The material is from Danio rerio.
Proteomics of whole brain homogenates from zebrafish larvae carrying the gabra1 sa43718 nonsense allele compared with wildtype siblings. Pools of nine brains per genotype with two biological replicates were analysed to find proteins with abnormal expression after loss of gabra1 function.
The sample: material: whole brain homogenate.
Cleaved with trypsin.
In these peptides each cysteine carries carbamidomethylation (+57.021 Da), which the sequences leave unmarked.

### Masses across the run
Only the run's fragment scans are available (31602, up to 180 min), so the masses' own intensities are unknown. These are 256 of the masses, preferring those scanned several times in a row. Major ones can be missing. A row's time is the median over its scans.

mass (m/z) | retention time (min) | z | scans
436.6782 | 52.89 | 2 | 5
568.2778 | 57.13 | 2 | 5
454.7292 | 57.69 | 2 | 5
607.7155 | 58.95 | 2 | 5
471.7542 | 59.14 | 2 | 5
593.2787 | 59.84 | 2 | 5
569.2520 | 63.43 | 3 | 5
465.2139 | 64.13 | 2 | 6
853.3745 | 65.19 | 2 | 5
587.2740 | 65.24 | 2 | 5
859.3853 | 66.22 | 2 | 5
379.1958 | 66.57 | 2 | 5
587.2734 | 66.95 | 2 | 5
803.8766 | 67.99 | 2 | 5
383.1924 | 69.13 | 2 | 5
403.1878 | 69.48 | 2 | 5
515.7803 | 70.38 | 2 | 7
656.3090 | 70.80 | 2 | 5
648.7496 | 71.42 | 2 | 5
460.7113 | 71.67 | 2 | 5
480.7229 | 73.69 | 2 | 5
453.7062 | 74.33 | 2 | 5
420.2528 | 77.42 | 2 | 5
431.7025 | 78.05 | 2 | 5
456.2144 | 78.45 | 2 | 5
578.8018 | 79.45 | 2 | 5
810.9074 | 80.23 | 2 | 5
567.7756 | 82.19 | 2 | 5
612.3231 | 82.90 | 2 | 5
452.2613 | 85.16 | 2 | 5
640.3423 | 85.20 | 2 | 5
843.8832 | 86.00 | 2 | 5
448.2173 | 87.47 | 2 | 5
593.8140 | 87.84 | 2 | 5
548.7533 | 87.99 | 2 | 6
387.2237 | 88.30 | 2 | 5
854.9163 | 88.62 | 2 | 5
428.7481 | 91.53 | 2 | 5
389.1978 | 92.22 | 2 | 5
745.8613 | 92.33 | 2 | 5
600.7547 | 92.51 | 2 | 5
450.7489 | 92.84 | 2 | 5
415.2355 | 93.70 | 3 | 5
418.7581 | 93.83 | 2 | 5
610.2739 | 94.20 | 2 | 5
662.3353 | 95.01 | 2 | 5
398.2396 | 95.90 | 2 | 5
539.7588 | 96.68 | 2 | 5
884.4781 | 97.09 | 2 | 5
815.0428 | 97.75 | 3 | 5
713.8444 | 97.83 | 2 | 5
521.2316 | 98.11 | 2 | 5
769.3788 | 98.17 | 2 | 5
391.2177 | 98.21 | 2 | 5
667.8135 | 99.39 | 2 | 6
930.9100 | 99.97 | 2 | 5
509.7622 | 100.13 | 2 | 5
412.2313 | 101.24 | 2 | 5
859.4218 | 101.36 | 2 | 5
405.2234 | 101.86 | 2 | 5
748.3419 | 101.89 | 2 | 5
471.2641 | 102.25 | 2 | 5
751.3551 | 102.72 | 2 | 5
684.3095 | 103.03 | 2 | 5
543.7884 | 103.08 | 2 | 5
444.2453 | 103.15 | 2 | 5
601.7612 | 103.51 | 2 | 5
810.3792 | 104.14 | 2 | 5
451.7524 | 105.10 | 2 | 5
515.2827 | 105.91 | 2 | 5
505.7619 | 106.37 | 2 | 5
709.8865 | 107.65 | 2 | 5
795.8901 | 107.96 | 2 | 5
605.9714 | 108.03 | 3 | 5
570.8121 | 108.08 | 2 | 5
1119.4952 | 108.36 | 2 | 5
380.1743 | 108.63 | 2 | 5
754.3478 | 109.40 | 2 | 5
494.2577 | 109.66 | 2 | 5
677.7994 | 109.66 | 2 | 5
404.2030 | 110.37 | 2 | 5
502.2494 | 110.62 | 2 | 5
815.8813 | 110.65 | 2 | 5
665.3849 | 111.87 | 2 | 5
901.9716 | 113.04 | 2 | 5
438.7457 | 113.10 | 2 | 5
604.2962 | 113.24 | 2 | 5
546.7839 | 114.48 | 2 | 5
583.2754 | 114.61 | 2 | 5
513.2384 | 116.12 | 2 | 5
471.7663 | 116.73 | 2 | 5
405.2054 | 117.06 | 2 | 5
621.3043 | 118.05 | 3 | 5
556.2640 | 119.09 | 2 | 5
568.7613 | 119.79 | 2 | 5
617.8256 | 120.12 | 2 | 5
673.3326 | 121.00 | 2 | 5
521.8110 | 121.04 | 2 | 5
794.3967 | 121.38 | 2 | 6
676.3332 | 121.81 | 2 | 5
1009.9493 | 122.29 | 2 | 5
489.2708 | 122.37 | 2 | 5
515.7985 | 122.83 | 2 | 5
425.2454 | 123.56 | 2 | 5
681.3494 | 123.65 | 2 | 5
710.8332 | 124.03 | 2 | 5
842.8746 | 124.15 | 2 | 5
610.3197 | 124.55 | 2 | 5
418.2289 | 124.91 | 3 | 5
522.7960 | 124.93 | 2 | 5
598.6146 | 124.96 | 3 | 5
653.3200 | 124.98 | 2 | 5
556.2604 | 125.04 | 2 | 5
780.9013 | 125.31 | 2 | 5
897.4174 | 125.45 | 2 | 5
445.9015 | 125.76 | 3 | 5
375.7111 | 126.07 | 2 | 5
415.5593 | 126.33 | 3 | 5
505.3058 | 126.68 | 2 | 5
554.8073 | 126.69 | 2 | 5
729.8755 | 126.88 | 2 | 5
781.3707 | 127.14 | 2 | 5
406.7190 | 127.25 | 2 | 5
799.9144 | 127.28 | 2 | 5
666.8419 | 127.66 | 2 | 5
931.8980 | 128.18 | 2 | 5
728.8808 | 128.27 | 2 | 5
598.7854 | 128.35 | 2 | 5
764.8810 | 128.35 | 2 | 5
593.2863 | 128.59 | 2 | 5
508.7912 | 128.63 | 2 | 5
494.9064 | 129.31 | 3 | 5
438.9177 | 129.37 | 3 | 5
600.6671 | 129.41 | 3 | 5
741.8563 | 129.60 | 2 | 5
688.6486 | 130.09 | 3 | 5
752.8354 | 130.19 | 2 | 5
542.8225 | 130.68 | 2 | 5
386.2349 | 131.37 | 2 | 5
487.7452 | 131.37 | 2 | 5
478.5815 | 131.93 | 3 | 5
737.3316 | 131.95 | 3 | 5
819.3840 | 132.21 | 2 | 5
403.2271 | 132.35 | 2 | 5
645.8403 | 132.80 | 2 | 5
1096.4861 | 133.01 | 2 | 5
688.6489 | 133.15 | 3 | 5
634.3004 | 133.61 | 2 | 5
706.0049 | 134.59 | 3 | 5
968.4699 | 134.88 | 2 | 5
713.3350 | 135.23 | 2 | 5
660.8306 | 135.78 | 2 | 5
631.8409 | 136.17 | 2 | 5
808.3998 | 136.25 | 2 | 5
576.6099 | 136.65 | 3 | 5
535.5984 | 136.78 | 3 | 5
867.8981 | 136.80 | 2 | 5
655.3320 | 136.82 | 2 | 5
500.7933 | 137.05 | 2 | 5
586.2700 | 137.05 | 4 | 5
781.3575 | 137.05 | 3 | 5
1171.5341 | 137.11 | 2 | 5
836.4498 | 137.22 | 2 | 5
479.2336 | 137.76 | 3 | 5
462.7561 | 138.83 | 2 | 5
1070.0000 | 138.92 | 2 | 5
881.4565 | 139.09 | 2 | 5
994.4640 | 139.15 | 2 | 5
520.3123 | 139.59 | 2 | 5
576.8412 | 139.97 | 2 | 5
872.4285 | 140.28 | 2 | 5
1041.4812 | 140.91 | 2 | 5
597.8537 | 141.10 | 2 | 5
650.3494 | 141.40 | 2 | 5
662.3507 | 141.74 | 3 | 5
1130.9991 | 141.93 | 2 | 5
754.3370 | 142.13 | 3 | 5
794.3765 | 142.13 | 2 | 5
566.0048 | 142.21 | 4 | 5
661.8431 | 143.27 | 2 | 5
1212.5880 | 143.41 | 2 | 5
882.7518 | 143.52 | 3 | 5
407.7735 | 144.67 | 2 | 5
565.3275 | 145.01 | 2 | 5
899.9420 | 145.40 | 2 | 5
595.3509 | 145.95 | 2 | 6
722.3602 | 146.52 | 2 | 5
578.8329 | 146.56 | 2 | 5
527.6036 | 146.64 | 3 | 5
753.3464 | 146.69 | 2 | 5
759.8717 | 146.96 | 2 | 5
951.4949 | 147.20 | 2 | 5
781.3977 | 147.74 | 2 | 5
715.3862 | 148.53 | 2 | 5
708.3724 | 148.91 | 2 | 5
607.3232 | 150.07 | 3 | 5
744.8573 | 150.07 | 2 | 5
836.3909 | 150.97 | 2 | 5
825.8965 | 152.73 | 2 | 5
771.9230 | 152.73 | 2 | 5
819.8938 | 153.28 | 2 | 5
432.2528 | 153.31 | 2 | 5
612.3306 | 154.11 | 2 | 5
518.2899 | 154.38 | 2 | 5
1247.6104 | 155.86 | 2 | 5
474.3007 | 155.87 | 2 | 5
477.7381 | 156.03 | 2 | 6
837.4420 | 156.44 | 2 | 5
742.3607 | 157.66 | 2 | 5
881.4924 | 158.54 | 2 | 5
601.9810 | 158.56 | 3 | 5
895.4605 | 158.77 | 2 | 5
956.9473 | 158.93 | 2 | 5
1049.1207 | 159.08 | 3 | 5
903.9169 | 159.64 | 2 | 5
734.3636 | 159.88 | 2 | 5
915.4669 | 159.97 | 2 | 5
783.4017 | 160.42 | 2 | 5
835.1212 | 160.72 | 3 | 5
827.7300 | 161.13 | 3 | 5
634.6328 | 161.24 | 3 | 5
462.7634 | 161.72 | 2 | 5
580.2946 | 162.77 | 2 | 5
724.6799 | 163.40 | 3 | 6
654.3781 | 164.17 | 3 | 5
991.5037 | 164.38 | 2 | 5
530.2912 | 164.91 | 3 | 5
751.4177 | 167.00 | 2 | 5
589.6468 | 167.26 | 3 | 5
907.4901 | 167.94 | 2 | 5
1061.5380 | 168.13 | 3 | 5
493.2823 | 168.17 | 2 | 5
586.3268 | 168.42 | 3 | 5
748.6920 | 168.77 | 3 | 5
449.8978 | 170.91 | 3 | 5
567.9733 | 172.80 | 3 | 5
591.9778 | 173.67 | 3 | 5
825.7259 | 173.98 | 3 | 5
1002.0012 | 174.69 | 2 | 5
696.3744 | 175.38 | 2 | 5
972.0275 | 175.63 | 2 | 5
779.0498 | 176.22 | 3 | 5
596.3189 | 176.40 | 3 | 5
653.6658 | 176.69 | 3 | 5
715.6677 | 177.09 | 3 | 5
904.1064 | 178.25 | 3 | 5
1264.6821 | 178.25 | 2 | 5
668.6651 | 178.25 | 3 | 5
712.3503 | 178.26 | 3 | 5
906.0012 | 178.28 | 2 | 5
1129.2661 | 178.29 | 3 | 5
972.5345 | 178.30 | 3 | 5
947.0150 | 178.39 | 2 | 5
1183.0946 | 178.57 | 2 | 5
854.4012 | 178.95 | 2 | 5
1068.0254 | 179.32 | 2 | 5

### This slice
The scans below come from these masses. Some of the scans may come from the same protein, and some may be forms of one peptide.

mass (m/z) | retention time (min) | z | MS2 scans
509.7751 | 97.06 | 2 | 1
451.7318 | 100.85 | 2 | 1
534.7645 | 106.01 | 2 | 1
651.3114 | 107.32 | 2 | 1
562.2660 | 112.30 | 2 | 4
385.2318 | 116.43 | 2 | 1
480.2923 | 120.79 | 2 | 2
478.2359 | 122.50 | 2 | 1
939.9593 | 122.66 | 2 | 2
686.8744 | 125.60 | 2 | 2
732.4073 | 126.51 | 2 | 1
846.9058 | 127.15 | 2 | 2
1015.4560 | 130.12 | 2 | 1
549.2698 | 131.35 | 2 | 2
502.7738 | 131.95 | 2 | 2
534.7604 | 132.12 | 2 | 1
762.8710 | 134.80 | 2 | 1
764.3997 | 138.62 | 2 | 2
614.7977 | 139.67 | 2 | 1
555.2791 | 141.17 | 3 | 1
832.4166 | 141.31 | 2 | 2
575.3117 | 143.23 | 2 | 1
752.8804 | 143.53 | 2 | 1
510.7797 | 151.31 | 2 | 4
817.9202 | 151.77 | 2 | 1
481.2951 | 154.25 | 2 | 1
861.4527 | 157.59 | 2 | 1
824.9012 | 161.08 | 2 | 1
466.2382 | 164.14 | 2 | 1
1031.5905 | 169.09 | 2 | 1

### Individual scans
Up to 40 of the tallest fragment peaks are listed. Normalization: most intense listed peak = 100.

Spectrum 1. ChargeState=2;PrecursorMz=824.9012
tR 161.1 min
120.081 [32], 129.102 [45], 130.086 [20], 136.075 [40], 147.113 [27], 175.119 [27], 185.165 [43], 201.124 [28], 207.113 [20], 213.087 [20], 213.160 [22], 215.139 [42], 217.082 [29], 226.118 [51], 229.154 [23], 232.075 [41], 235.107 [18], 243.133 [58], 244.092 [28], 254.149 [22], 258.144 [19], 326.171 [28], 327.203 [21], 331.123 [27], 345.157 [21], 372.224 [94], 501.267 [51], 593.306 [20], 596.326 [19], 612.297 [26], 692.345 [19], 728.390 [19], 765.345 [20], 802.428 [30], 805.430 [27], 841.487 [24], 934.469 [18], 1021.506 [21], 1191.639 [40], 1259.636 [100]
Sequences that fit:
1. IEM(ox)PDLELSDELTK (0.90)
Assigned peaks: 147.113 (y1+), 692.345 (y6+), 805.430 (y7+), 934.469 (y8+), 1259.636 (y11+), 243.133 (b2+), 129.102 (y1-H2O+), 130.086 (y1-NH3+), 326.171 (b3-CH4SO+), 215.139 (a2+)

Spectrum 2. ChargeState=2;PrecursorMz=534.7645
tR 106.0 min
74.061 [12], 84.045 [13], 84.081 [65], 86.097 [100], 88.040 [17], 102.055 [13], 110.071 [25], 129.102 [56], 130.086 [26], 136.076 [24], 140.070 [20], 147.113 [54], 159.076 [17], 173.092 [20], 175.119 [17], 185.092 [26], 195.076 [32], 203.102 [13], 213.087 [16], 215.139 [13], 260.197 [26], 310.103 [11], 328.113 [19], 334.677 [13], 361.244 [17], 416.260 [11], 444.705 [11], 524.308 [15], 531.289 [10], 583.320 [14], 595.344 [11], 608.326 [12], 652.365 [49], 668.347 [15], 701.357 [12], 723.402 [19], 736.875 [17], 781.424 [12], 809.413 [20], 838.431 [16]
Sequences that fit:
1. ETDAGAYTLK (0.99)
Assigned peaks: 147.113 (y1+), 260.197 (y2+), 361.244 (y3+), 524.308 (y4+), 595.344 (y5+), 652.365 (y6+), 723.402 (y7+), 838.431 (y8+), 129.102 (y1-H2O+), 130.086 (y1-NH3+), 213.087 (b2-H2O+), 328.113 (b3-H2O+), 102.055 (a1+), 203.102 (a2+), 215.139 (int(TL)), 74.061 (imm T), 84.045 (imm E-H2O), 84.081 (imm K-NH3), 86.097 (imm L/I), 88.040 (imm D), 136.076 (imm Y)

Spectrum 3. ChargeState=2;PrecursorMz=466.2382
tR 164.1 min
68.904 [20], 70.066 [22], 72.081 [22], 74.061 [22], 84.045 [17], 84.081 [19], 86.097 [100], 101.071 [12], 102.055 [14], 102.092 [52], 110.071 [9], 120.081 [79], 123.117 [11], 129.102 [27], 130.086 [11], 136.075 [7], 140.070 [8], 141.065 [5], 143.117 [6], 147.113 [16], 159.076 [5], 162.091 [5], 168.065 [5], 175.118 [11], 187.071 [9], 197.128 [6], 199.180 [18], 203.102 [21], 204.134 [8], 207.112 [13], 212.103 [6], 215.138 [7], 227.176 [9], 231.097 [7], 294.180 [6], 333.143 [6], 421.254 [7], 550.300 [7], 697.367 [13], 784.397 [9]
Sequences that fit:
1. FSFEVFR (0.99)
Assigned peaks: 175.118 (y1+), 421.254 (y3+), 550.300 (y4+), 697.367 (y5+), 784.397 (y6+), 207.112 (a2+), 72.081 (imm V), 84.045 (imm E-H2O), 102.055 (imm E), 120.081 (imm F)

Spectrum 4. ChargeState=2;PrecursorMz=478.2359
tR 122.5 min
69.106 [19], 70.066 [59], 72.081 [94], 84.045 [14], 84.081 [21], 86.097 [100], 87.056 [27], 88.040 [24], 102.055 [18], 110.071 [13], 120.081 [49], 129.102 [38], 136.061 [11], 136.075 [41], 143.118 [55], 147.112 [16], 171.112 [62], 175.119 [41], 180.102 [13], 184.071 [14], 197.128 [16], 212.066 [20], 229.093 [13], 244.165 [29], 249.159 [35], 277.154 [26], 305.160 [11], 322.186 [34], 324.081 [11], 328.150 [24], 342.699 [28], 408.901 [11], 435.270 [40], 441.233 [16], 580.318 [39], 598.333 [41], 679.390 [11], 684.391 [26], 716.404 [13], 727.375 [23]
Sequences that fit:
1. NNEYIFR (0.99)
Assigned peaks: 175.119 (y1+), 322.186 (y2+), 435.270 (y3+), 598.333 (y4+), 727.375 (y5+), 229.093 (b2+), 305.160 (y2-NH3+), 580.318 (y4-H2O+), 212.066 (b2-NH3+), 87.056 (a1+), 84.045 (imm E-H2O), 86.097 (imm L/I), 102.055 (imm E), 120.081 (imm F), 136.075 (imm Y)

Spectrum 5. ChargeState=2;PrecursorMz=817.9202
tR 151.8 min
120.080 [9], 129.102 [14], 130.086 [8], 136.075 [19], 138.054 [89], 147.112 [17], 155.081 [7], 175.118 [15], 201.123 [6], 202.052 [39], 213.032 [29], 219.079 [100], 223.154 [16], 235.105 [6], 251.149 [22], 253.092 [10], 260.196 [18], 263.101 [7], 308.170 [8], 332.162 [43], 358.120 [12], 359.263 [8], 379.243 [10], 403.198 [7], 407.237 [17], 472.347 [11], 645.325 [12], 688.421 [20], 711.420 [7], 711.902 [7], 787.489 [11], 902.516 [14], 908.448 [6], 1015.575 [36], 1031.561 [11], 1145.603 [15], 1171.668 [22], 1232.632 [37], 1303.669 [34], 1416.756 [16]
Sequences that fit:
1. AM(ox)IASNEDVSELVIK (0.99)
Assigned peaks: 147.112 (y1+), 260.196 (y2+), 359.263 (y3+), 472.347 (y4+), 688.421 (y6+), 787.489 (y7+), 902.516 (y8+), 1031.561 (y9+), 1145.603 (y10+), 1232.632 (y11+), 1303.669 (y12+), 1416.756 (y13+), 219.079 (b2+), 332.162 (b3+), 403.198 (b4+), 129.102 (y1-H2O+), 130.086 (y1-NH3+), 155.081 (b2-CH4SO+)

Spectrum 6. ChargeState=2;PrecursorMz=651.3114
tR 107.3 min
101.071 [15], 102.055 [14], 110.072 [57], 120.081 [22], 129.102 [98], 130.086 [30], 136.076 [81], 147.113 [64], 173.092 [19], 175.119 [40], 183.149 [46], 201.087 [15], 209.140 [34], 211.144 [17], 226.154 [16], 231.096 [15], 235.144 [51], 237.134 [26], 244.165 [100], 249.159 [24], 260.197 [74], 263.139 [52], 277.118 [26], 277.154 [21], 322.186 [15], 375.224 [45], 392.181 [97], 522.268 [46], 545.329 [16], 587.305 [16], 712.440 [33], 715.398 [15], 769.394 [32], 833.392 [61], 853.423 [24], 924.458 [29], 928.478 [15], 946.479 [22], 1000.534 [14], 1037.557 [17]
Sequences that fit:
1. EEPLGSGM(ox)NPVR (0.90)
Assigned peaks: 175.119 (y1+), 833.392 (y8+), 946.479 (y9+), 522.268 (y10++), 769.394 (y8-CH4SO+), 928.478 (y9-H2O+), 102.055 (a1+), 231.096 (a2+)

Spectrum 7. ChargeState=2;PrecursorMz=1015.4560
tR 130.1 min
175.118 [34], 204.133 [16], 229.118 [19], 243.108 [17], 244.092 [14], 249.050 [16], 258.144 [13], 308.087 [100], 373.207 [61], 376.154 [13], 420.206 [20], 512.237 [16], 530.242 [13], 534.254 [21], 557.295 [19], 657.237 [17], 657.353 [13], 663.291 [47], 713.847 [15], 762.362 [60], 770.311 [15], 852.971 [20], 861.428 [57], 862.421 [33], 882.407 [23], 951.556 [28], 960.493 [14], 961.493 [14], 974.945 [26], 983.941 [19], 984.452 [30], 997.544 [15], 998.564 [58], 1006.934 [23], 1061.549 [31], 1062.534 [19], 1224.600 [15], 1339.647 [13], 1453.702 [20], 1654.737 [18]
Sequences that fit:
1. VEM(ox)SDGGNYTVVVENSEGK (0.99)
Assigned peaks: 204.133 (y2+), 420.206 (y4+), 534.254 (y5+), 663.291 (y6+), 762.362 (y7+), 861.428 (y8+), 960.493 (y9+), 1061.549 (y10+), 1224.600 (y11+), 1654.737 (y16+), 229.118 (b2+), 376.154 (b3+), 1006.934 (p-NH3++), 961.493 (y9+ isotope)

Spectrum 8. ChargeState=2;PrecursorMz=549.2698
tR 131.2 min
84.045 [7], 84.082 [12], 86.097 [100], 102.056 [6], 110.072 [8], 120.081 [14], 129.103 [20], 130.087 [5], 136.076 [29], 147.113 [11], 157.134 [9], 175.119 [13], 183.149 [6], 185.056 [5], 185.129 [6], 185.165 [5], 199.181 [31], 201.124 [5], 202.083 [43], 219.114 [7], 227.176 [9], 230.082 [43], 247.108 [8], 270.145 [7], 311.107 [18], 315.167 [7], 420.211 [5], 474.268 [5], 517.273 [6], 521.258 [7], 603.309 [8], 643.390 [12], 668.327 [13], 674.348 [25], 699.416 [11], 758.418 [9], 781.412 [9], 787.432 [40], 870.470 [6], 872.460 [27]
Sequences that fit:
1. YM(ox)IAEELGR (0.99)
Assigned peaks: 175.119 (y1+), 474.268 (y4+), 603.309 (y5+), 674.348 (y6+), 787.432 (y7+), 311.107 (b2+), 870.470 (y8-CH4SO+), 247.108 (b2-CH4SO+), 517.273 (p-CH4SO++), 84.045 (imm E-H2O), 86.097 (imm L/I), 102.056 (imm E), 136.076 (imm Y)
Probable co-eluting peptide: SNILFTGTDK [z=2] - 147.113 (y1+), 202.083 (b2+), 315.167 (b3+), 420.211 (y4+), 521.258 (y5+), 668.327 (y6+), 781.412 (y7+)

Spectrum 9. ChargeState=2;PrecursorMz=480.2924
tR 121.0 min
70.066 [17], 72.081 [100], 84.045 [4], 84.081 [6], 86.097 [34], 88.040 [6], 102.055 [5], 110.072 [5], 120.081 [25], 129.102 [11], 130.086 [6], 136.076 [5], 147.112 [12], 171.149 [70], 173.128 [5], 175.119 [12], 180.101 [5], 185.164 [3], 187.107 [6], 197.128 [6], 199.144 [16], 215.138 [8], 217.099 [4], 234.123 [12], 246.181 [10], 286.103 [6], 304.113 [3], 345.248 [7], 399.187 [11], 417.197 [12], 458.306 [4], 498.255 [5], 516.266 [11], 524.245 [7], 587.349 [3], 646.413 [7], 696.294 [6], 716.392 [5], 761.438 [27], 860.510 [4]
Sequences that fit:
1. VVDTSLVVK (0.99)
Assigned peaks: 147.112 (y1+), 246.181 (y2+), 345.248 (y3+), 646.413 (y6+), 761.438 (y7+), 860.510 (y8+), 199.144 (b2+), 129.102 (y1-H2O+), 130.086 (y1-NH3+), 171.149 (a2+), 286.103 (int(DTS-H2O)), 304.113 (int(DTS)), 417.197 (int(DTSL)), 72.081 (imm V), 84.081 (imm K-NH3), 86.097 (imm L/I), 88.040 (imm D)

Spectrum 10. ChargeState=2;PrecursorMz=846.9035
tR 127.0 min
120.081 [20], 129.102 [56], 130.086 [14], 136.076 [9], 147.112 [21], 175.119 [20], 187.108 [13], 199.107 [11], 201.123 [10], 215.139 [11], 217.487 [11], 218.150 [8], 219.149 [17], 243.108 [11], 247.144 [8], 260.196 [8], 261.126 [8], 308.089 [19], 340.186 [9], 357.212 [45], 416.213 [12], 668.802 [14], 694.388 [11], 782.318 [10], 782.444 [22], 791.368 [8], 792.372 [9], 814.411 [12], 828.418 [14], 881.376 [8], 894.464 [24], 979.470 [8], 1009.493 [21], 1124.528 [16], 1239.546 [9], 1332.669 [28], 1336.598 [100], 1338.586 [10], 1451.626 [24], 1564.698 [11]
Sequences that fit:
1. KLDPDDDAEYSVVAR (0.90)
Assigned peaks: 175.119 (y1+), 694.388 (y6+), 894.464 (y8+), 1009.493 (y9+), 1124.528 (y10+), 1239.546 (y11+), 1336.598 (y12+), 668.802 (y12++), 1451.626 (y13+), 1564.698 (y14+), 357.212 (b3+), 340.186 (b3-NH3+), 782.318 (b7-NH3+), 187.108 (int(SV)), 136.076 (imm Y)

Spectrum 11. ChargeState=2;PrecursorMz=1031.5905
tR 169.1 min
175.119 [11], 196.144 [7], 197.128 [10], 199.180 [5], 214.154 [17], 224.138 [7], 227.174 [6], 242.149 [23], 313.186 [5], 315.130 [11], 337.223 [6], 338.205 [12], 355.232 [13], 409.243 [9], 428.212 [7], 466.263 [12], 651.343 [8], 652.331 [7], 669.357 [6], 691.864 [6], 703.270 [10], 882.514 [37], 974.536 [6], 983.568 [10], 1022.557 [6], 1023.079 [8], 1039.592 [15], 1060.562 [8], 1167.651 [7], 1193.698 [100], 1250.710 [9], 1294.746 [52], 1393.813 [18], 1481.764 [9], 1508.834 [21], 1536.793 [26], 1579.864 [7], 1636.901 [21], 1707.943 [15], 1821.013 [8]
Sequences that fit:
1. QILAGADVTPLTPVAQQALR (0.99)
Assigned peaks: 175.119 (y1+), 882.514 (y8+), 983.568 (y9+), 1193.698 (y11+), 1294.746 (y12+), 1393.813 (y13+), 1508.834 (y14+), 1579.864 (y15+), 1636.901 (y16+), 1707.943 (y17+), 1821.013 (y18+), 242.149 (b2+), 355.232 (b3+), 669.357 (b7+), 224.138 (b2-H2O+), 337.223 (b3-H2O+), 338.205 (b3-NH3+), 409.243 (b4-NH3+), 466.263 (b5-NH3+), 651.343 (b7-H2O+), 652.331 (b7-NH3+), 214.154 (a2+), 1023.079 (p-NH3++), 197.128 (int(PV)), 199.180 (int(IL-CO)), 227.174 (int(IL)), 313.186 (int(QAL)), 315.130 (int(AGAD))

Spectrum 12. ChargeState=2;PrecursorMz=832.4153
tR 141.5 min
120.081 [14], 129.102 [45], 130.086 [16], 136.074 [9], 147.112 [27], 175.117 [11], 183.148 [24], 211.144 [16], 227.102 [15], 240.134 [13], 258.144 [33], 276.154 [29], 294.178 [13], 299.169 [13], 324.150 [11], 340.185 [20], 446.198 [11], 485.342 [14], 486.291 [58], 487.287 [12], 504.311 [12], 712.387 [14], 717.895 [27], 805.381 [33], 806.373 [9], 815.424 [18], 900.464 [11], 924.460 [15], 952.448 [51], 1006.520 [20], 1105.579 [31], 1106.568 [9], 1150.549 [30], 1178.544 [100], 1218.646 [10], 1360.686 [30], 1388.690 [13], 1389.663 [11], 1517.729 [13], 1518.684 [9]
Sequences that fit:
1. LRDQYEFPEPIEK (0.90)
Assigned peaks: 147.112 (y1+), 276.154 (y2+), 486.291 (y4+), 712.387 (y6+), 805.381 (b6+), 952.448 (b7+), 1178.544 (b9+), 1388.690 (b11+), 1517.729 (b12+), 129.102 (y1-H2O+), 130.086 (y1-NH3+), 258.144 (y2-H2O+), 924.460 (a7+), 1150.549 (a9+), 1360.686 (a11+), 183.148 (int(PI-CO)), 211.144 (int(PI)), 227.102 (int(PE)), 340.185 (int(EPI)), 120.081 (imm F), 136.074 (imm Y)

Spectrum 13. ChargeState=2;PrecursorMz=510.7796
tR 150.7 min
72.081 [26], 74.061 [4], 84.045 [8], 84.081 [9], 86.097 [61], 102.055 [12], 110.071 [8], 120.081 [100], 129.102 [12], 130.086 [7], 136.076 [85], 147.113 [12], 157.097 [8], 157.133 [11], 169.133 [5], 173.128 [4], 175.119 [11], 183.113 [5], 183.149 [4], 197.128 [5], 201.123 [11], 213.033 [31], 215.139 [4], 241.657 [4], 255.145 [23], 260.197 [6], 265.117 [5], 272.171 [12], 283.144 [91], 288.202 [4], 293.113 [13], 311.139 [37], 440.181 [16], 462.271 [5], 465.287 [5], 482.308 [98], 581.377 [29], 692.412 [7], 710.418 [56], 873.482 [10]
Sequences that fit:
1. FYEVPLPR (0.99)
Assigned peaks: 175.119 (y1+), 272.171 (y2+), 482.308 (y4+), 241.657 (y4++), 581.377 (y5+), 710.418 (y6+), 873.482 (y7+), 311.139 (b2+), 440.181 (b3+), 255.145 (y2-NH3+), 692.412 (y6-H2O+), 283.144 (a2+), 169.133 (int(VP-CO)), 197.128 (int(VP)), 265.117 (int(YE-CO)), 293.113 (int(YE)), 72.081 (imm V), 84.045 (imm E-H2O), 86.097 (imm L/I), 102.055 (imm E), 120.081 (imm F), 136.076 (imm Y)

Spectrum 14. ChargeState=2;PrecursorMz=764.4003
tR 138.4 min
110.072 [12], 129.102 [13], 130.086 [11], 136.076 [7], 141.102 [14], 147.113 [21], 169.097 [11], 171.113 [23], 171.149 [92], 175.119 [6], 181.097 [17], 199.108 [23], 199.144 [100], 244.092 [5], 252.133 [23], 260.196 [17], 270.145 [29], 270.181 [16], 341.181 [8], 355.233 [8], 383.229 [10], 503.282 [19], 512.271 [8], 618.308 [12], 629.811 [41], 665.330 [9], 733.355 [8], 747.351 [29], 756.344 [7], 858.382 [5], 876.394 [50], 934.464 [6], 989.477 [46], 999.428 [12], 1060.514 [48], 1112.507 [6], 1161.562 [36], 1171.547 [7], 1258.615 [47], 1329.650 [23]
Sequences that fit:
1. VVAPTALEEDNEIK (0.99)
Assigned peaks: 147.113 (y1+), 260.196 (y2+), 503.282 (y4+), 618.308 (y5+), 747.351 (y6+), 876.394 (y7+), 989.477 (y8+), 1060.514 (y9+), 1161.562 (y10+), 1258.615 (y11+), 629.811 (y11++), 1329.650 (y12+), 665.330 (y12++), 199.144 (b2+), 270.181 (b3+), 129.102 (y1-H2O+), 130.086 (y1-NH3+), 858.382 (y7-H2O+), 171.149 (a2+), 141.102 (int(AP-CO)), 169.097 (int(AP)), 171.113 (int(VA)), 181.097 (int(PT-H2O)), 199.108 (int(PT)), 244.092 (int(NE)), 252.133 (int(APT-H2O)), 270.145 (int(APT)), 341.181 (int(APTA)), 383.229 (int(PTAL)), 512.271 (int(PTALE))

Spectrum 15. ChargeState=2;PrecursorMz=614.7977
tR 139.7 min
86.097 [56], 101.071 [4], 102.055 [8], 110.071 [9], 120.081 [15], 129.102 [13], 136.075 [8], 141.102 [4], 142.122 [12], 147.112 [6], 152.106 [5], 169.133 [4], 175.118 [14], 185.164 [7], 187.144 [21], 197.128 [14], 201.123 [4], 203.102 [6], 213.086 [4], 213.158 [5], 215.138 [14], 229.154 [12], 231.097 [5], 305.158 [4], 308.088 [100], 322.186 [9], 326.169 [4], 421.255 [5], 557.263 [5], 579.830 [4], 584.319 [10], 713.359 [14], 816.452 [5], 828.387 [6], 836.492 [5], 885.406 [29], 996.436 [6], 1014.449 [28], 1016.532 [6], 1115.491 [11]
Sequences that fit:
1. LTEGDEYVFR (0.99)
Assigned peaks: 175.118 (y1+), 322.186 (y2+), 421.255 (y3+), 584.319 (y4+), 713.359 (y5+), 828.387 (y6+), 885.406 (y7+), 1014.449 (y8+), 1115.491 (y9+), 215.138 (b2+), 305.158 (y2-NH3+), 996.436 (y8-H2O+), 197.128 (b2-H2O+), 326.169 (b3-H2O+), 187.144 (a2+), 203.102 (int(TE-CO)), 213.086 (int(TE-H2O)), 231.097 (int(TE)), 86.097 (imm L/I), 102.055 (imm E), 120.081 (imm F), 136.075 (imm Y)

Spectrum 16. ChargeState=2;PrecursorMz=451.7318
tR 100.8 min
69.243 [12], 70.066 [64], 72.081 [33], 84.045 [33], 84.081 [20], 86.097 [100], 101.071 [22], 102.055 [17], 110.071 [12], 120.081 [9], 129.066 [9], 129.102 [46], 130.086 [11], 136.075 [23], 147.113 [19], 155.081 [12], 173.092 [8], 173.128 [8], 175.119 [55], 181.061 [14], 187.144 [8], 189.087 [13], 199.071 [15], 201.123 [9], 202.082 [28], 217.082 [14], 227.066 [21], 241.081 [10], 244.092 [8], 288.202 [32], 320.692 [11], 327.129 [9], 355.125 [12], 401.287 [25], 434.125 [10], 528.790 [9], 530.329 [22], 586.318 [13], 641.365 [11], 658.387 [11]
Sequences that fit:
1. EDQELLR (0.99)
Assigned peaks: 175.119 (y1+), 288.202 (y2+), 401.287 (y3+), 530.329 (y4+), 658.387 (y5+), 641.365 (y5-NH3+), 320.692 (y5-H2O++), 227.066 (b2-H2O+), 355.125 (b3-H2O+), 102.055 (a1+), 217.082 (a2+), 244.092 (int(DQ)), 84.045 (imm E-H2O), 86.097 (imm L/I), 101.071 (imm Q)

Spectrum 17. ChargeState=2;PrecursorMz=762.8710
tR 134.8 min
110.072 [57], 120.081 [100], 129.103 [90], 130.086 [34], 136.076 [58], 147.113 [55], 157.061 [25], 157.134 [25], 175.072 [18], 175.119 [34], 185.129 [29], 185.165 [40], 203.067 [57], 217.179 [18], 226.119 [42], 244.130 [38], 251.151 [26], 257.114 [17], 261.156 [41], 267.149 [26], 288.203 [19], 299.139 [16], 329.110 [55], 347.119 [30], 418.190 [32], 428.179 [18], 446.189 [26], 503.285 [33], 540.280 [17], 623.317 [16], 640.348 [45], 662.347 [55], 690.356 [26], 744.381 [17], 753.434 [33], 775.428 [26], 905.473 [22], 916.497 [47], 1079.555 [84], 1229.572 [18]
Sequences that fit:
1. SDSGVYYLHLENK (0.99)
Assigned peaks: 147.113 (y1+), 261.156 (y2+), 503.285 (y4+), 640.348 (y5+), 753.434 (y6+), 916.497 (y7+), 1079.555 (y8+), 540.280 (y8++), 203.067 (b2+), 347.119 (b4+), 446.189 (b5+), 129.103 (y1-H2O+), 130.086 (y1-NH3+), 244.130 (y2-NH3+), 623.317 (y5-NH3+), 329.110 (b4-H2O+), 428.179 (b5-H2O+), 175.072 (a2+), 251.151 (int(LH)), 110.072 (imm H), 136.076 (imm Y)

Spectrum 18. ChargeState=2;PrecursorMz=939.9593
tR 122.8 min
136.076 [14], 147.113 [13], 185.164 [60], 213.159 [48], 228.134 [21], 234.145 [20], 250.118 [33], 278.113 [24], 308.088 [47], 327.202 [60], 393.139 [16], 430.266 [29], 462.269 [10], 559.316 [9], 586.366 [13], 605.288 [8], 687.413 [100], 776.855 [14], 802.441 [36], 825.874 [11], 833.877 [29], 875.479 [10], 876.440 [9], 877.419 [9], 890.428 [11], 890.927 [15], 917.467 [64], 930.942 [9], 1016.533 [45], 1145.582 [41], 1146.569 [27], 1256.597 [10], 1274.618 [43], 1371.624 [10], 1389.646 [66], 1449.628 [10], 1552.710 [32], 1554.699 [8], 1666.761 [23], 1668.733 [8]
Sequences that fit:
1. VLNYDEEVDDTRPVSK (0.99)
Assigned peaks: 147.113 (y1+), 234.145 (y2+), 430.266 (y4+), 586.366 (y5+), 687.413 (y6+), 802.441 (y7+), 917.467 (y8+), 1016.533 (y9+), 1145.582 (y10+), 1274.618 (y11+), 1389.646 (y12+), 1552.710 (y13+), 776.855 (y13++), 1666.761 (y14+), 833.877 (y14++), 890.428 (y15++), 213.159 (b2+), 327.202 (b3+), 605.288 (b5+), 1256.597 (y11-H2O+), 1371.624 (y12-H2O+), 185.164 (a2+), 930.942 (p-H2O++), 228.134 (int(LN)), 250.118 (int(NY-CO)), 278.113 (int(NY)), 393.139 (int(NYD)), 136.076 (imm Y), 890.927 (y15++ isotope)

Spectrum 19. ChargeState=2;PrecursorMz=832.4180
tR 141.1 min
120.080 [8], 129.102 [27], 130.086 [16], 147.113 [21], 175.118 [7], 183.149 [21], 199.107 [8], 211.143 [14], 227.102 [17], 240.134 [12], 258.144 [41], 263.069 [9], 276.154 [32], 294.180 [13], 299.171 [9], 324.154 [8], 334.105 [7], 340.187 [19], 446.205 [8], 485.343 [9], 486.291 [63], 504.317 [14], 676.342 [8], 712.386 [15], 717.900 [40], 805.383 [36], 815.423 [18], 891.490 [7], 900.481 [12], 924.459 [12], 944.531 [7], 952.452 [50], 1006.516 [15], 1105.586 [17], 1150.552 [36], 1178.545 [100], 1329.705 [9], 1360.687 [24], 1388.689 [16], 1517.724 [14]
The same precursor as scan 12 and at about the same time. The peaks in common include scan 12's b7+, b9+, b11+, b12+, y1+, y2+, y4+ and y6+.
Sequences that fit:
1. LRDQYEFPEPIEK (0.99)
Assigned peaks: 147.113 (y1+), 276.154 (y2+), 486.291 (y4+), 712.386 (y6+), 676.342 (b5+), 805.383 (b6+), 952.452 (b7+), 1178.545 (b9+), 1388.689 (b11+), 1517.724 (b12+), 129.102 (y1-H2O+), 130.086 (y1-NH3+), 258.144 (y2-H2O+), 924.459 (a7+), 1150.552 (a9+), 1360.687 (a11+), 183.149 (int(PI-CO)), 199.107 (int(PE-CO)), 211.143 (int(PI)), 227.102 (int(PE)), 324.154 (int(PEP)), 340.187 (int(EPI)), 120.080 (imm F)

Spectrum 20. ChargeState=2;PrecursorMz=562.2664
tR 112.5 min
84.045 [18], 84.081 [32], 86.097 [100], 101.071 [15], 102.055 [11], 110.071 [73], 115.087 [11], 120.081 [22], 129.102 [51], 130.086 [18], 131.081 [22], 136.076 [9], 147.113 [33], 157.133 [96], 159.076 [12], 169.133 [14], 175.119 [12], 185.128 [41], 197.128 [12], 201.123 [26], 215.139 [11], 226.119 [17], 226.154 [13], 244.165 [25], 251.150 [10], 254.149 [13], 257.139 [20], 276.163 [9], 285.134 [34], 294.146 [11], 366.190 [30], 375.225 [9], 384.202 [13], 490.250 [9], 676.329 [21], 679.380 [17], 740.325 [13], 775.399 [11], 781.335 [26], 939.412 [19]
Sequences that fit:
1. HFVPFSDM(ox)K (0.99)
Assigned peaks: 147.113 (y1+), 294.146 (y2+), 740.325 (y6+), 285.134 (b2+), 384.202 (b3+), 129.102 (y1-H2O+), 130.086 (y1-NH3+), 676.329 (y6-CH4SO+), 775.399 (y7-CH4SO+), 366.190 (b3-H2O+), 257.139 (a2+), 84.081 (imm K-NH3), 110.071 (imm H), 120.081 (imm F)

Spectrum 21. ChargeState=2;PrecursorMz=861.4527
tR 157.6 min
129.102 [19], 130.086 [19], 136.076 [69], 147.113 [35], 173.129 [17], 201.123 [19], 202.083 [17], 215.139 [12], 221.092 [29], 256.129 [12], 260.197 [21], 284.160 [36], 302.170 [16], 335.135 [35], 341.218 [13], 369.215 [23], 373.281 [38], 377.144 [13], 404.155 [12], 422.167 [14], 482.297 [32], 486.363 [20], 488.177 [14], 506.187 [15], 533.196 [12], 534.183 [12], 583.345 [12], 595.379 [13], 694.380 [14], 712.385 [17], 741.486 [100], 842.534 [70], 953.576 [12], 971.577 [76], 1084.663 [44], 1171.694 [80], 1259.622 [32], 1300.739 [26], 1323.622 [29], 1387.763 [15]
Sequences that fit:
1. YGNSESLETPSAILIK (0.99)
Assigned peaks: 147.113 (y1+), 260.197 (y2+), 373.281 (y3+), 486.363 (y4+), 741.486 (y7+), 842.534 (y8+), 971.577 (y9+), 1084.663 (y10+), 1171.694 (y11+), 1300.739 (y12+), 1387.763 (y13+), 221.092 (b2+), 335.135 (b3+), 422.167 (b4+), 129.102 (y1-H2O+), 130.086 (y1-NH3+), 404.155 (b4-H2O+), 533.196 (b5-H2O+), 534.183 (b5-NH3+), 173.129 (int(SL-CO)), 201.123 (int(SL)), 202.083 (int(NS)), 256.129 (int(PSA)), 369.215 (int(PSAI)), 482.297 (int(PSAIL)), 595.379 (int(PSAILI)), 136.076 (imm Y)

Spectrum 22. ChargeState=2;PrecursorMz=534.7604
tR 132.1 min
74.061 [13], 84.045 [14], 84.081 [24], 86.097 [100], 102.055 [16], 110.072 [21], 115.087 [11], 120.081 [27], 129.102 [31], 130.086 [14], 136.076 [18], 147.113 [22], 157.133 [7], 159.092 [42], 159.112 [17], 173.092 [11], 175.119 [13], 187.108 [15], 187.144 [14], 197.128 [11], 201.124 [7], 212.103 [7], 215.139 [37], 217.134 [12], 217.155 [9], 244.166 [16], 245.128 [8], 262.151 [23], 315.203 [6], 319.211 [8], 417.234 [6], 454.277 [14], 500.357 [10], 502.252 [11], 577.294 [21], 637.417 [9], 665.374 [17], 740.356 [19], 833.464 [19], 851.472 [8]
Sequences that fit:
1. AAWYTVDSR (0.99)
Assigned peaks: 175.119 (y1+), 262.151 (y2+), 577.294 (y5+), 740.356 (y6+), 245.128 (y2-NH3+), 115.087 (a2+), 74.061 (imm T), 136.076 (imm Y), 159.092 (imm W)

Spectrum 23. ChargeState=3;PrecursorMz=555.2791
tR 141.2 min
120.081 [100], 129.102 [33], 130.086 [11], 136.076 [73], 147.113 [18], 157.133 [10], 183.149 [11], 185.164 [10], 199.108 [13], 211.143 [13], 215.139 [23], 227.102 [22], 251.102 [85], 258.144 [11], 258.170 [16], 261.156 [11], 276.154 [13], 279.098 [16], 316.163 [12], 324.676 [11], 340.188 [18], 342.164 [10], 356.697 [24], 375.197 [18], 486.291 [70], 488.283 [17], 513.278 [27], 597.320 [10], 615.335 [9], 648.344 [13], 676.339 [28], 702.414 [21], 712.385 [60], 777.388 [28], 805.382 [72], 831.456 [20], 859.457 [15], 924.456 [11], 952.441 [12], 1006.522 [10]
Same neutral mass as scan 12, in a different charge state and at about the same time. Recurring here: that scan's b6+, b7+, y1+, y2+, y4+ and y6+.
Sequences that fit:
1. LRDQYEFPEPIEK (0.90)
Assigned peaks: 147.113 (y1+), 276.154 (y2+), 486.291 (y4+), 615.335 (y5+), 712.385 (y6+), 356.697 (y6++), 859.457 (y7+), 513.278 (b4+), 676.339 (b5+), 805.382 (b6+), 952.441 (b7+), 129.102 (y1-H2O+), 130.086 (y1-NH3+), 258.144 (y2-H2O+), 597.320 (y5-H2O+), 648.344 (a5+), 777.388 (a6+), 924.456 (a7+), 183.149 (int(PI-CO)), 199.108 (int(PE-CO)), 211.143 (int(PI)), 227.102 (int(PE)), 340.188 (int(EPI)), 120.081 (imm F), 136.076 (imm Y)
Probable co-eluting peptide: DYETLLNNK [z=2] - 261.156 (y2+), 279.098 (b2+), 375.197 (y3+), 488.283 (y4+), 702.414 (y6+), 831.456 (y7+)

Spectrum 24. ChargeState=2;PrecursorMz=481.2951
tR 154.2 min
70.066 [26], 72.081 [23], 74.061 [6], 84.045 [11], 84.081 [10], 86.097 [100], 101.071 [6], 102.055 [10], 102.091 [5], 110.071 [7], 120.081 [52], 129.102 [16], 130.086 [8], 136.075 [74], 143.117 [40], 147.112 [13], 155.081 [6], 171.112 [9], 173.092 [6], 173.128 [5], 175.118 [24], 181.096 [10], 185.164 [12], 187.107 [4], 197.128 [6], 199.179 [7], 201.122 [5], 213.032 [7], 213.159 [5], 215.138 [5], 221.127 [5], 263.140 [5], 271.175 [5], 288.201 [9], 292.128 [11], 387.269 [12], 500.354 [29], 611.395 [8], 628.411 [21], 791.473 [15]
Sequences that fit:
1. GLYQLVIR (0.99)
Assigned peaks: 175.118 (y1+), 288.201 (y2+), 387.269 (y3+), 500.354 (y4+), 628.411 (y5+), 791.473 (y6+), 171.112 (b2+), 271.175 (y2-NH3+), 143.117 (a2+), 185.164 (int(LV-CO)), 213.159 (int(LV)), 292.128 (int(YQ)), 72.081 (imm V), 84.045 (imm Q-NH3), 86.097 (imm L/I), 101.071 (imm Q), 136.075 (imm Y)

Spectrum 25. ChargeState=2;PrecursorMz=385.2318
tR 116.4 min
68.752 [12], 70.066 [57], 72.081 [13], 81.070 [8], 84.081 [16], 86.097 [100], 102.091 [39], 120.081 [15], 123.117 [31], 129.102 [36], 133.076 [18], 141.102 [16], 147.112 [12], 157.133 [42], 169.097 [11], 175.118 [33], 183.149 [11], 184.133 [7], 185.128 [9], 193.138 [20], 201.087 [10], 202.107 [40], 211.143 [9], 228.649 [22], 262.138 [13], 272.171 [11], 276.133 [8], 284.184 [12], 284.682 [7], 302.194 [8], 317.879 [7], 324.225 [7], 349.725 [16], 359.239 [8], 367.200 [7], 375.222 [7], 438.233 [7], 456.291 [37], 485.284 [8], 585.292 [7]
Sequences that fit:
1. EAIPALR (0.95)
Assigned peaks: 175.118 (y1+), 359.239 (y3+), 456.291 (y4+), 228.649 (y4++), 201.087 (b2+), 70.066 (imm P), 86.097 (imm L/I)

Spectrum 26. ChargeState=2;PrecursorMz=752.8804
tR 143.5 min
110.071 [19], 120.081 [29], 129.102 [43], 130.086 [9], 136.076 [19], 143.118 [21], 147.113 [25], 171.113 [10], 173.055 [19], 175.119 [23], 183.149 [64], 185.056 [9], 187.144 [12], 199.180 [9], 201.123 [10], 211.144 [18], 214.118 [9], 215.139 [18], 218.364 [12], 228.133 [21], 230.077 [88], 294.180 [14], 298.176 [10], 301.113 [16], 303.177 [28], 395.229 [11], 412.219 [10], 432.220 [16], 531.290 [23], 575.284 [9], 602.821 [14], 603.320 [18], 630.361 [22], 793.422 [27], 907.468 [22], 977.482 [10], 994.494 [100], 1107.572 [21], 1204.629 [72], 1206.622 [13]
Sequences that fit:
1. DGGAPISNYVVEQR (0.90)
Assigned peaks: 175.119 (y1+), 303.177 (y2+), 432.220 (y3+), 531.290 (y4+), 630.361 (y5+), 793.422 (y6+), 907.468 (y7+), 994.494 (y8+), 1107.572 (y9+), 1204.629 (y10+), 602.821 (y10++), 173.055 (b2+), 230.077 (b3+), 301.113 (b4+), 977.482 (y8-NH3+), 183.149 (int(PI-CO)), 201.123 (int(IS)), 211.144 (int(PI)), 298.176 (int(PIS)), 412.219 (int(PISN)), 575.284 (int(PISNY)), 136.076 (imm Y), 603.320 (y10++ isotope)

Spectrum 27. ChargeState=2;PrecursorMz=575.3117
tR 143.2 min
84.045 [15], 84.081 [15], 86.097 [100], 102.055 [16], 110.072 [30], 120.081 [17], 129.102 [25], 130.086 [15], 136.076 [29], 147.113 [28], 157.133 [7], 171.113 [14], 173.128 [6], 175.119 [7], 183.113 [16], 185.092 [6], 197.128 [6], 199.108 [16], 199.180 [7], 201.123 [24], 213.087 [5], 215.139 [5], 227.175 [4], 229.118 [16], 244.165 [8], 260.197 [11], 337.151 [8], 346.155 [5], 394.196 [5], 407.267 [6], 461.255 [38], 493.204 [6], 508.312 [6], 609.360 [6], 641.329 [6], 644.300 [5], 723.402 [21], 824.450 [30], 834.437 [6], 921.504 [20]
Sequences that fit:
1. LDPTNTTFLK (0.99)
Assigned peaks: 147.113 (y1+), 260.197 (y2+), 407.267 (y3+), 508.312 (y4+), 609.360 (y5+), 723.402 (y6+), 824.450 (y7+), 921.504 (y8+), 461.255 (y8++), 229.118 (b2+), 129.102 (y1-H2O+), 130.086 (y1-NH3+), 201.123 (a2+), 171.113 (int(PT-CO)), 185.092 (int(DP-CO)), 199.108 (int(PT)), 213.087 (int(DP)), 84.081 (imm K-NH3), 86.097 (imm L/I), 120.081 (imm F)

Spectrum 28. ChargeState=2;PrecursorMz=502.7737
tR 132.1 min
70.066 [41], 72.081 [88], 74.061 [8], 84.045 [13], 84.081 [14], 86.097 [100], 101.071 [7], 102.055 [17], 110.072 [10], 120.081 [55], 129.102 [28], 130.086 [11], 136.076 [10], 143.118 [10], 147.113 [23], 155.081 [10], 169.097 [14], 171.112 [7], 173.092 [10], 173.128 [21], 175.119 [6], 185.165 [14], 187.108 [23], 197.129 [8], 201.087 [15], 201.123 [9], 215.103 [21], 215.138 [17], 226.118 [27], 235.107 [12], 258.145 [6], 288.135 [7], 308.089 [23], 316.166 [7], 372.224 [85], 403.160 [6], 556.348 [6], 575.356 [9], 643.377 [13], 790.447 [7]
Sequences that fit:
1. VDFSAIPQK (0.99)
Assigned peaks: 147.113 (y1+), 372.224 (y3+), 556.348 (y5+), 643.377 (y6+), 790.447 (y7+), 215.103 (b2+), 129.102 (y1-H2O+), 130.086 (y1-NH3+), 258.145 (y2-NH3+), 187.108 (a2+), 226.118 (int(PQ)), 235.107 (int(FS)), 70.066 (imm P), 72.081 (imm V), 84.045 (imm Q-NH3), 84.081 (imm K-NH3), 86.097 (imm L/I), 101.071 (imm Q), 120.081 (imm F)

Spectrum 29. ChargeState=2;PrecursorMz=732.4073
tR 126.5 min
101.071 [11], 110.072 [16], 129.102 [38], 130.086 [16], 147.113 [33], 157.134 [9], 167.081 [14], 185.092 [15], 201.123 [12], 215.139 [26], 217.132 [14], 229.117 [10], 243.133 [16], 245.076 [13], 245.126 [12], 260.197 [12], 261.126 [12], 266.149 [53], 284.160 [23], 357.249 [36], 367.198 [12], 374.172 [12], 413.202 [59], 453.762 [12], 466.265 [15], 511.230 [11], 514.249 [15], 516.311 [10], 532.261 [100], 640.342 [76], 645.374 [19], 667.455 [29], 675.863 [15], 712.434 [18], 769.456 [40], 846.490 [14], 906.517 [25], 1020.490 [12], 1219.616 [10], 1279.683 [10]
Sequences that fit:
1. IAPFEHGPVAGQIK (0.99)
Assigned peaks: 147.113 (y1+), 260.197 (y2+), 516.311 (y5+), 712.434 (y7+), 769.456 (y8+), 906.517 (y9+), 453.762 (y9++), 1279.683 (y12+), 640.342 (y12++), 675.863 (y13++), 129.102 (y1-H2O+), 130.086 (y1-NH3+), 157.134 (a2+), 374.172 (int(PFE)), 511.230 (int(PFEH)), 101.071 (imm Q), 110.072 (imm H)

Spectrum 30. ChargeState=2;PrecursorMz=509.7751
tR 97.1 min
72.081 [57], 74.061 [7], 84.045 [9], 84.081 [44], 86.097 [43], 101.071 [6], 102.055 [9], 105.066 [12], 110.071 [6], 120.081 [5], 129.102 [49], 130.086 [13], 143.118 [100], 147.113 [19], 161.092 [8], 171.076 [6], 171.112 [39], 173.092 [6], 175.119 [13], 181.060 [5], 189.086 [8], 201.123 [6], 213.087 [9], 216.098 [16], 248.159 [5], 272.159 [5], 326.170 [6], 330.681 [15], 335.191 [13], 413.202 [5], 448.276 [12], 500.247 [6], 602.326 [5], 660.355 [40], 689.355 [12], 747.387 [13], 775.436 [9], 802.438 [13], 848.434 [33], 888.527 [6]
Sequences that fit:
1. AVTSPDLSTK (0.99)
Assigned peaks: 147.113 (y1+), 248.159 (y2+), 335.191 (y3+), 448.276 (y4+), 660.355 (y6+), 330.681 (y6++), 747.387 (y7+), 848.434 (y8+), 171.112 (b2+), 272.159 (b3+), 129.102 (y1-H2O+), 130.086 (y1-NH3+), 143.118 (a2+), 161.092 (int(TS-CO)), 171.076 (int(TS-H2O)), 189.086 (int(TS)), 201.123 (int(VT)), 213.087 (int(PD)), 326.170 (int(PDL)), 413.202 (int(SPDL)), 72.081 (imm V), 74.061 (imm T), 84.081 (imm K-NH3), 86.097 (imm L/I)

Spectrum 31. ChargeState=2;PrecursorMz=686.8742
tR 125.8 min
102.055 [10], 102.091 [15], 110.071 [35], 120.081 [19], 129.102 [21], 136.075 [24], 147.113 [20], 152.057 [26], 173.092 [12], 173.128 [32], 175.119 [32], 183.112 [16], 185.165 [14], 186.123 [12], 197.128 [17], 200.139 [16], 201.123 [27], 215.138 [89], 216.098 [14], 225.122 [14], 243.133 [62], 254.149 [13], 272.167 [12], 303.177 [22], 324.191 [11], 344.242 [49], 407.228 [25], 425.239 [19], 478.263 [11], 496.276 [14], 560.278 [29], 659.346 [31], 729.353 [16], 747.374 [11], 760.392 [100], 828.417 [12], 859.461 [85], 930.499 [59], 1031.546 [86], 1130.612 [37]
Sequences that fit:
1. EIVTAVTVQEQR (0.99)
Assigned peaks: 175.119 (y1+), 303.177 (y2+), 560.278 (y4+), 659.346 (y5+), 760.392 (y6+), 859.461 (y7+), 930.499 (y8+), 1031.546 (y9+), 1130.612 (y10+), 243.133 (b2+), 225.122 (b2-H2O+), 324.191 (b3-H2O+), 425.239 (b4-H2O+), 496.276 (b5-H2O+), 102.055 (a1+), 215.138 (a2+), 173.092 (int(TA)), 173.128 (int(VT-CO)), 183.112 (int(VT-H2O)), 201.123 (int(VT))

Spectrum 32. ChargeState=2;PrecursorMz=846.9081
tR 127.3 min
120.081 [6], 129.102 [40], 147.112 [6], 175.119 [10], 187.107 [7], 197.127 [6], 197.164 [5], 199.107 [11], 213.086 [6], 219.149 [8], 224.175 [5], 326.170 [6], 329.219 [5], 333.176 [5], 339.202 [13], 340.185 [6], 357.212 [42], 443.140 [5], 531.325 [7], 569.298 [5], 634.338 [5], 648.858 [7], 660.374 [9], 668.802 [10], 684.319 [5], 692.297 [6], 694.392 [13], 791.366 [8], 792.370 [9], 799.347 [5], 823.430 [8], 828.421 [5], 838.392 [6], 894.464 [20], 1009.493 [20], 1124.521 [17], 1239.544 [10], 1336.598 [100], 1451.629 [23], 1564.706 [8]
Same precursor as scan 10 and at about the same time. Recurring here: scan 10's y8+, y9+, y10+, y11+, y12+, y12++, y13+ and y14+.
Sequences that fit:
1. KLDPDDDAEYSVVAR (0.99)
Assigned peaks: 175.119 (y1+), 531.325 (y5+), 694.392 (y6+), 823.430 (y7+), 894.464 (y8+), 1009.493 (y9+), 1124.521 (y10+), 1239.544 (y11+), 1336.598 (y12+), 668.802 (y12++), 1451.629 (y13+), 1564.706 (y14+), 357.212 (b3+), 569.298 (b5+), 684.319 (b6+), 799.347 (b7+), 224.175 (b2-H2O+), 339.202 (b3-H2O+), 340.185 (b3-NH3+), 329.219 (a3+), 838.392 (p-NH3++), 187.107 (int(SV)), 213.086 (int(DP)), 326.170 (int(LDP)), 443.140 (int(DPDD))

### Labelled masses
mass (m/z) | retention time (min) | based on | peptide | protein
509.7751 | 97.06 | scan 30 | AVTSPDLSTK | ttn.1
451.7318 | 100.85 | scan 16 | EDQELLR | ttn.1
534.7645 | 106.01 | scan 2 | ETDAGAYTLK | ttn.1
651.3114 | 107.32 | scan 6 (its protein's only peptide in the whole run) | EEPLGSGM(ox)NPVR | ebf3a (rests on one peptide)
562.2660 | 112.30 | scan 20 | HFVPFSDM(ox)K | ttn.1
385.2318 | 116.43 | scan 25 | EAIPALR | ttn.1
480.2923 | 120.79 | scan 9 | VVDTSLVVK | ttn.1
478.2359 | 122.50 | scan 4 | NNEYIFR | ttn.1
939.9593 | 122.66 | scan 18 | VLNYDEEVDDTRPVSK | ttn.1
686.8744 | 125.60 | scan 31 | EIVTAVTVQEQR | ttn.1
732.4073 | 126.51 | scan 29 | IAPFEHGPVAGQIK | ttn.1
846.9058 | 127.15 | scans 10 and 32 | KLDPDDDAEYSVVAR | ttn.1
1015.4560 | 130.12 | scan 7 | VEM(ox)SDGGNYTVVVENSEGK | ttn.1
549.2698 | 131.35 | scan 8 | YM(ox)IAEELGR | ttn.1
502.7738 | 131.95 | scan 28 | VDFSAIPQK | ttn.1
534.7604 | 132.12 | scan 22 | AAWYTVDSR | ttn.1
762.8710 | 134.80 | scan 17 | SDSGVYYLHLENK | ttn.1
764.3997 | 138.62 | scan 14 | VVAPTALEEDNEIK | ttn.1
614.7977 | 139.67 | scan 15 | LTEGDEYVFR | ttn.1
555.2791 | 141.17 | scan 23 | LRDQYEFPEPIEK | ttn.1
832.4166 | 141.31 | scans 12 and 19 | LRDQYEFPEPIEK | ttn.1
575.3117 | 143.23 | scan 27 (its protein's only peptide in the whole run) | LDPTNTTFLK | ndrg4 (rests on one peptide)
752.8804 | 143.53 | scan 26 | DGGAPISNYVVEQR | ttn.1
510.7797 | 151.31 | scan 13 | FYEVPLPR | ttn.1
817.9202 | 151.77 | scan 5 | AM(ox)IASNEDVSELVIK | ttn.1
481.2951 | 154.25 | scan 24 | GLYQLVIR | ttn.1
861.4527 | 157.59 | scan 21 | YGNSESLETPSAILIK | ttn.1
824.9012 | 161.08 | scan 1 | IEM(ox)PDLELSDELTK | ttn.1
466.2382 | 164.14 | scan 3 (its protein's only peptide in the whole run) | FSFEVFR | zpld1a (rests on one peptide)
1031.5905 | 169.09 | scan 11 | QILAGADVTPLTPVAQQALR | ttn.1

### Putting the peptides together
- Scans 1, 2, 4, 5, 7, 8, 9, 10, 11, 12, 13, 14, 15, 16, 17, 18, 19, 20, 21, 22, 23, 24, 25, 26, 28, 29, 30, 31 and 32: 26 peptides of Titin isoform X1 (ttn.1, A0AC58GHJ4). These scans cover residues 23549-23555, 23782-23795, 24063-24074, 24079-24087, 24200-24213, 24237-24246, 24522-24536, 24541-24553, 24614-24631, 25142-25157, 25373-25379, 25559-25574, 25589-25597, 25900-25913, 26084-26106, 26255-26274, 26322-26344, 26349-26361, 26378-26385, 26544-26550, 26641-26650, 26959-26977 and 27525-27534 of its 27553 residues.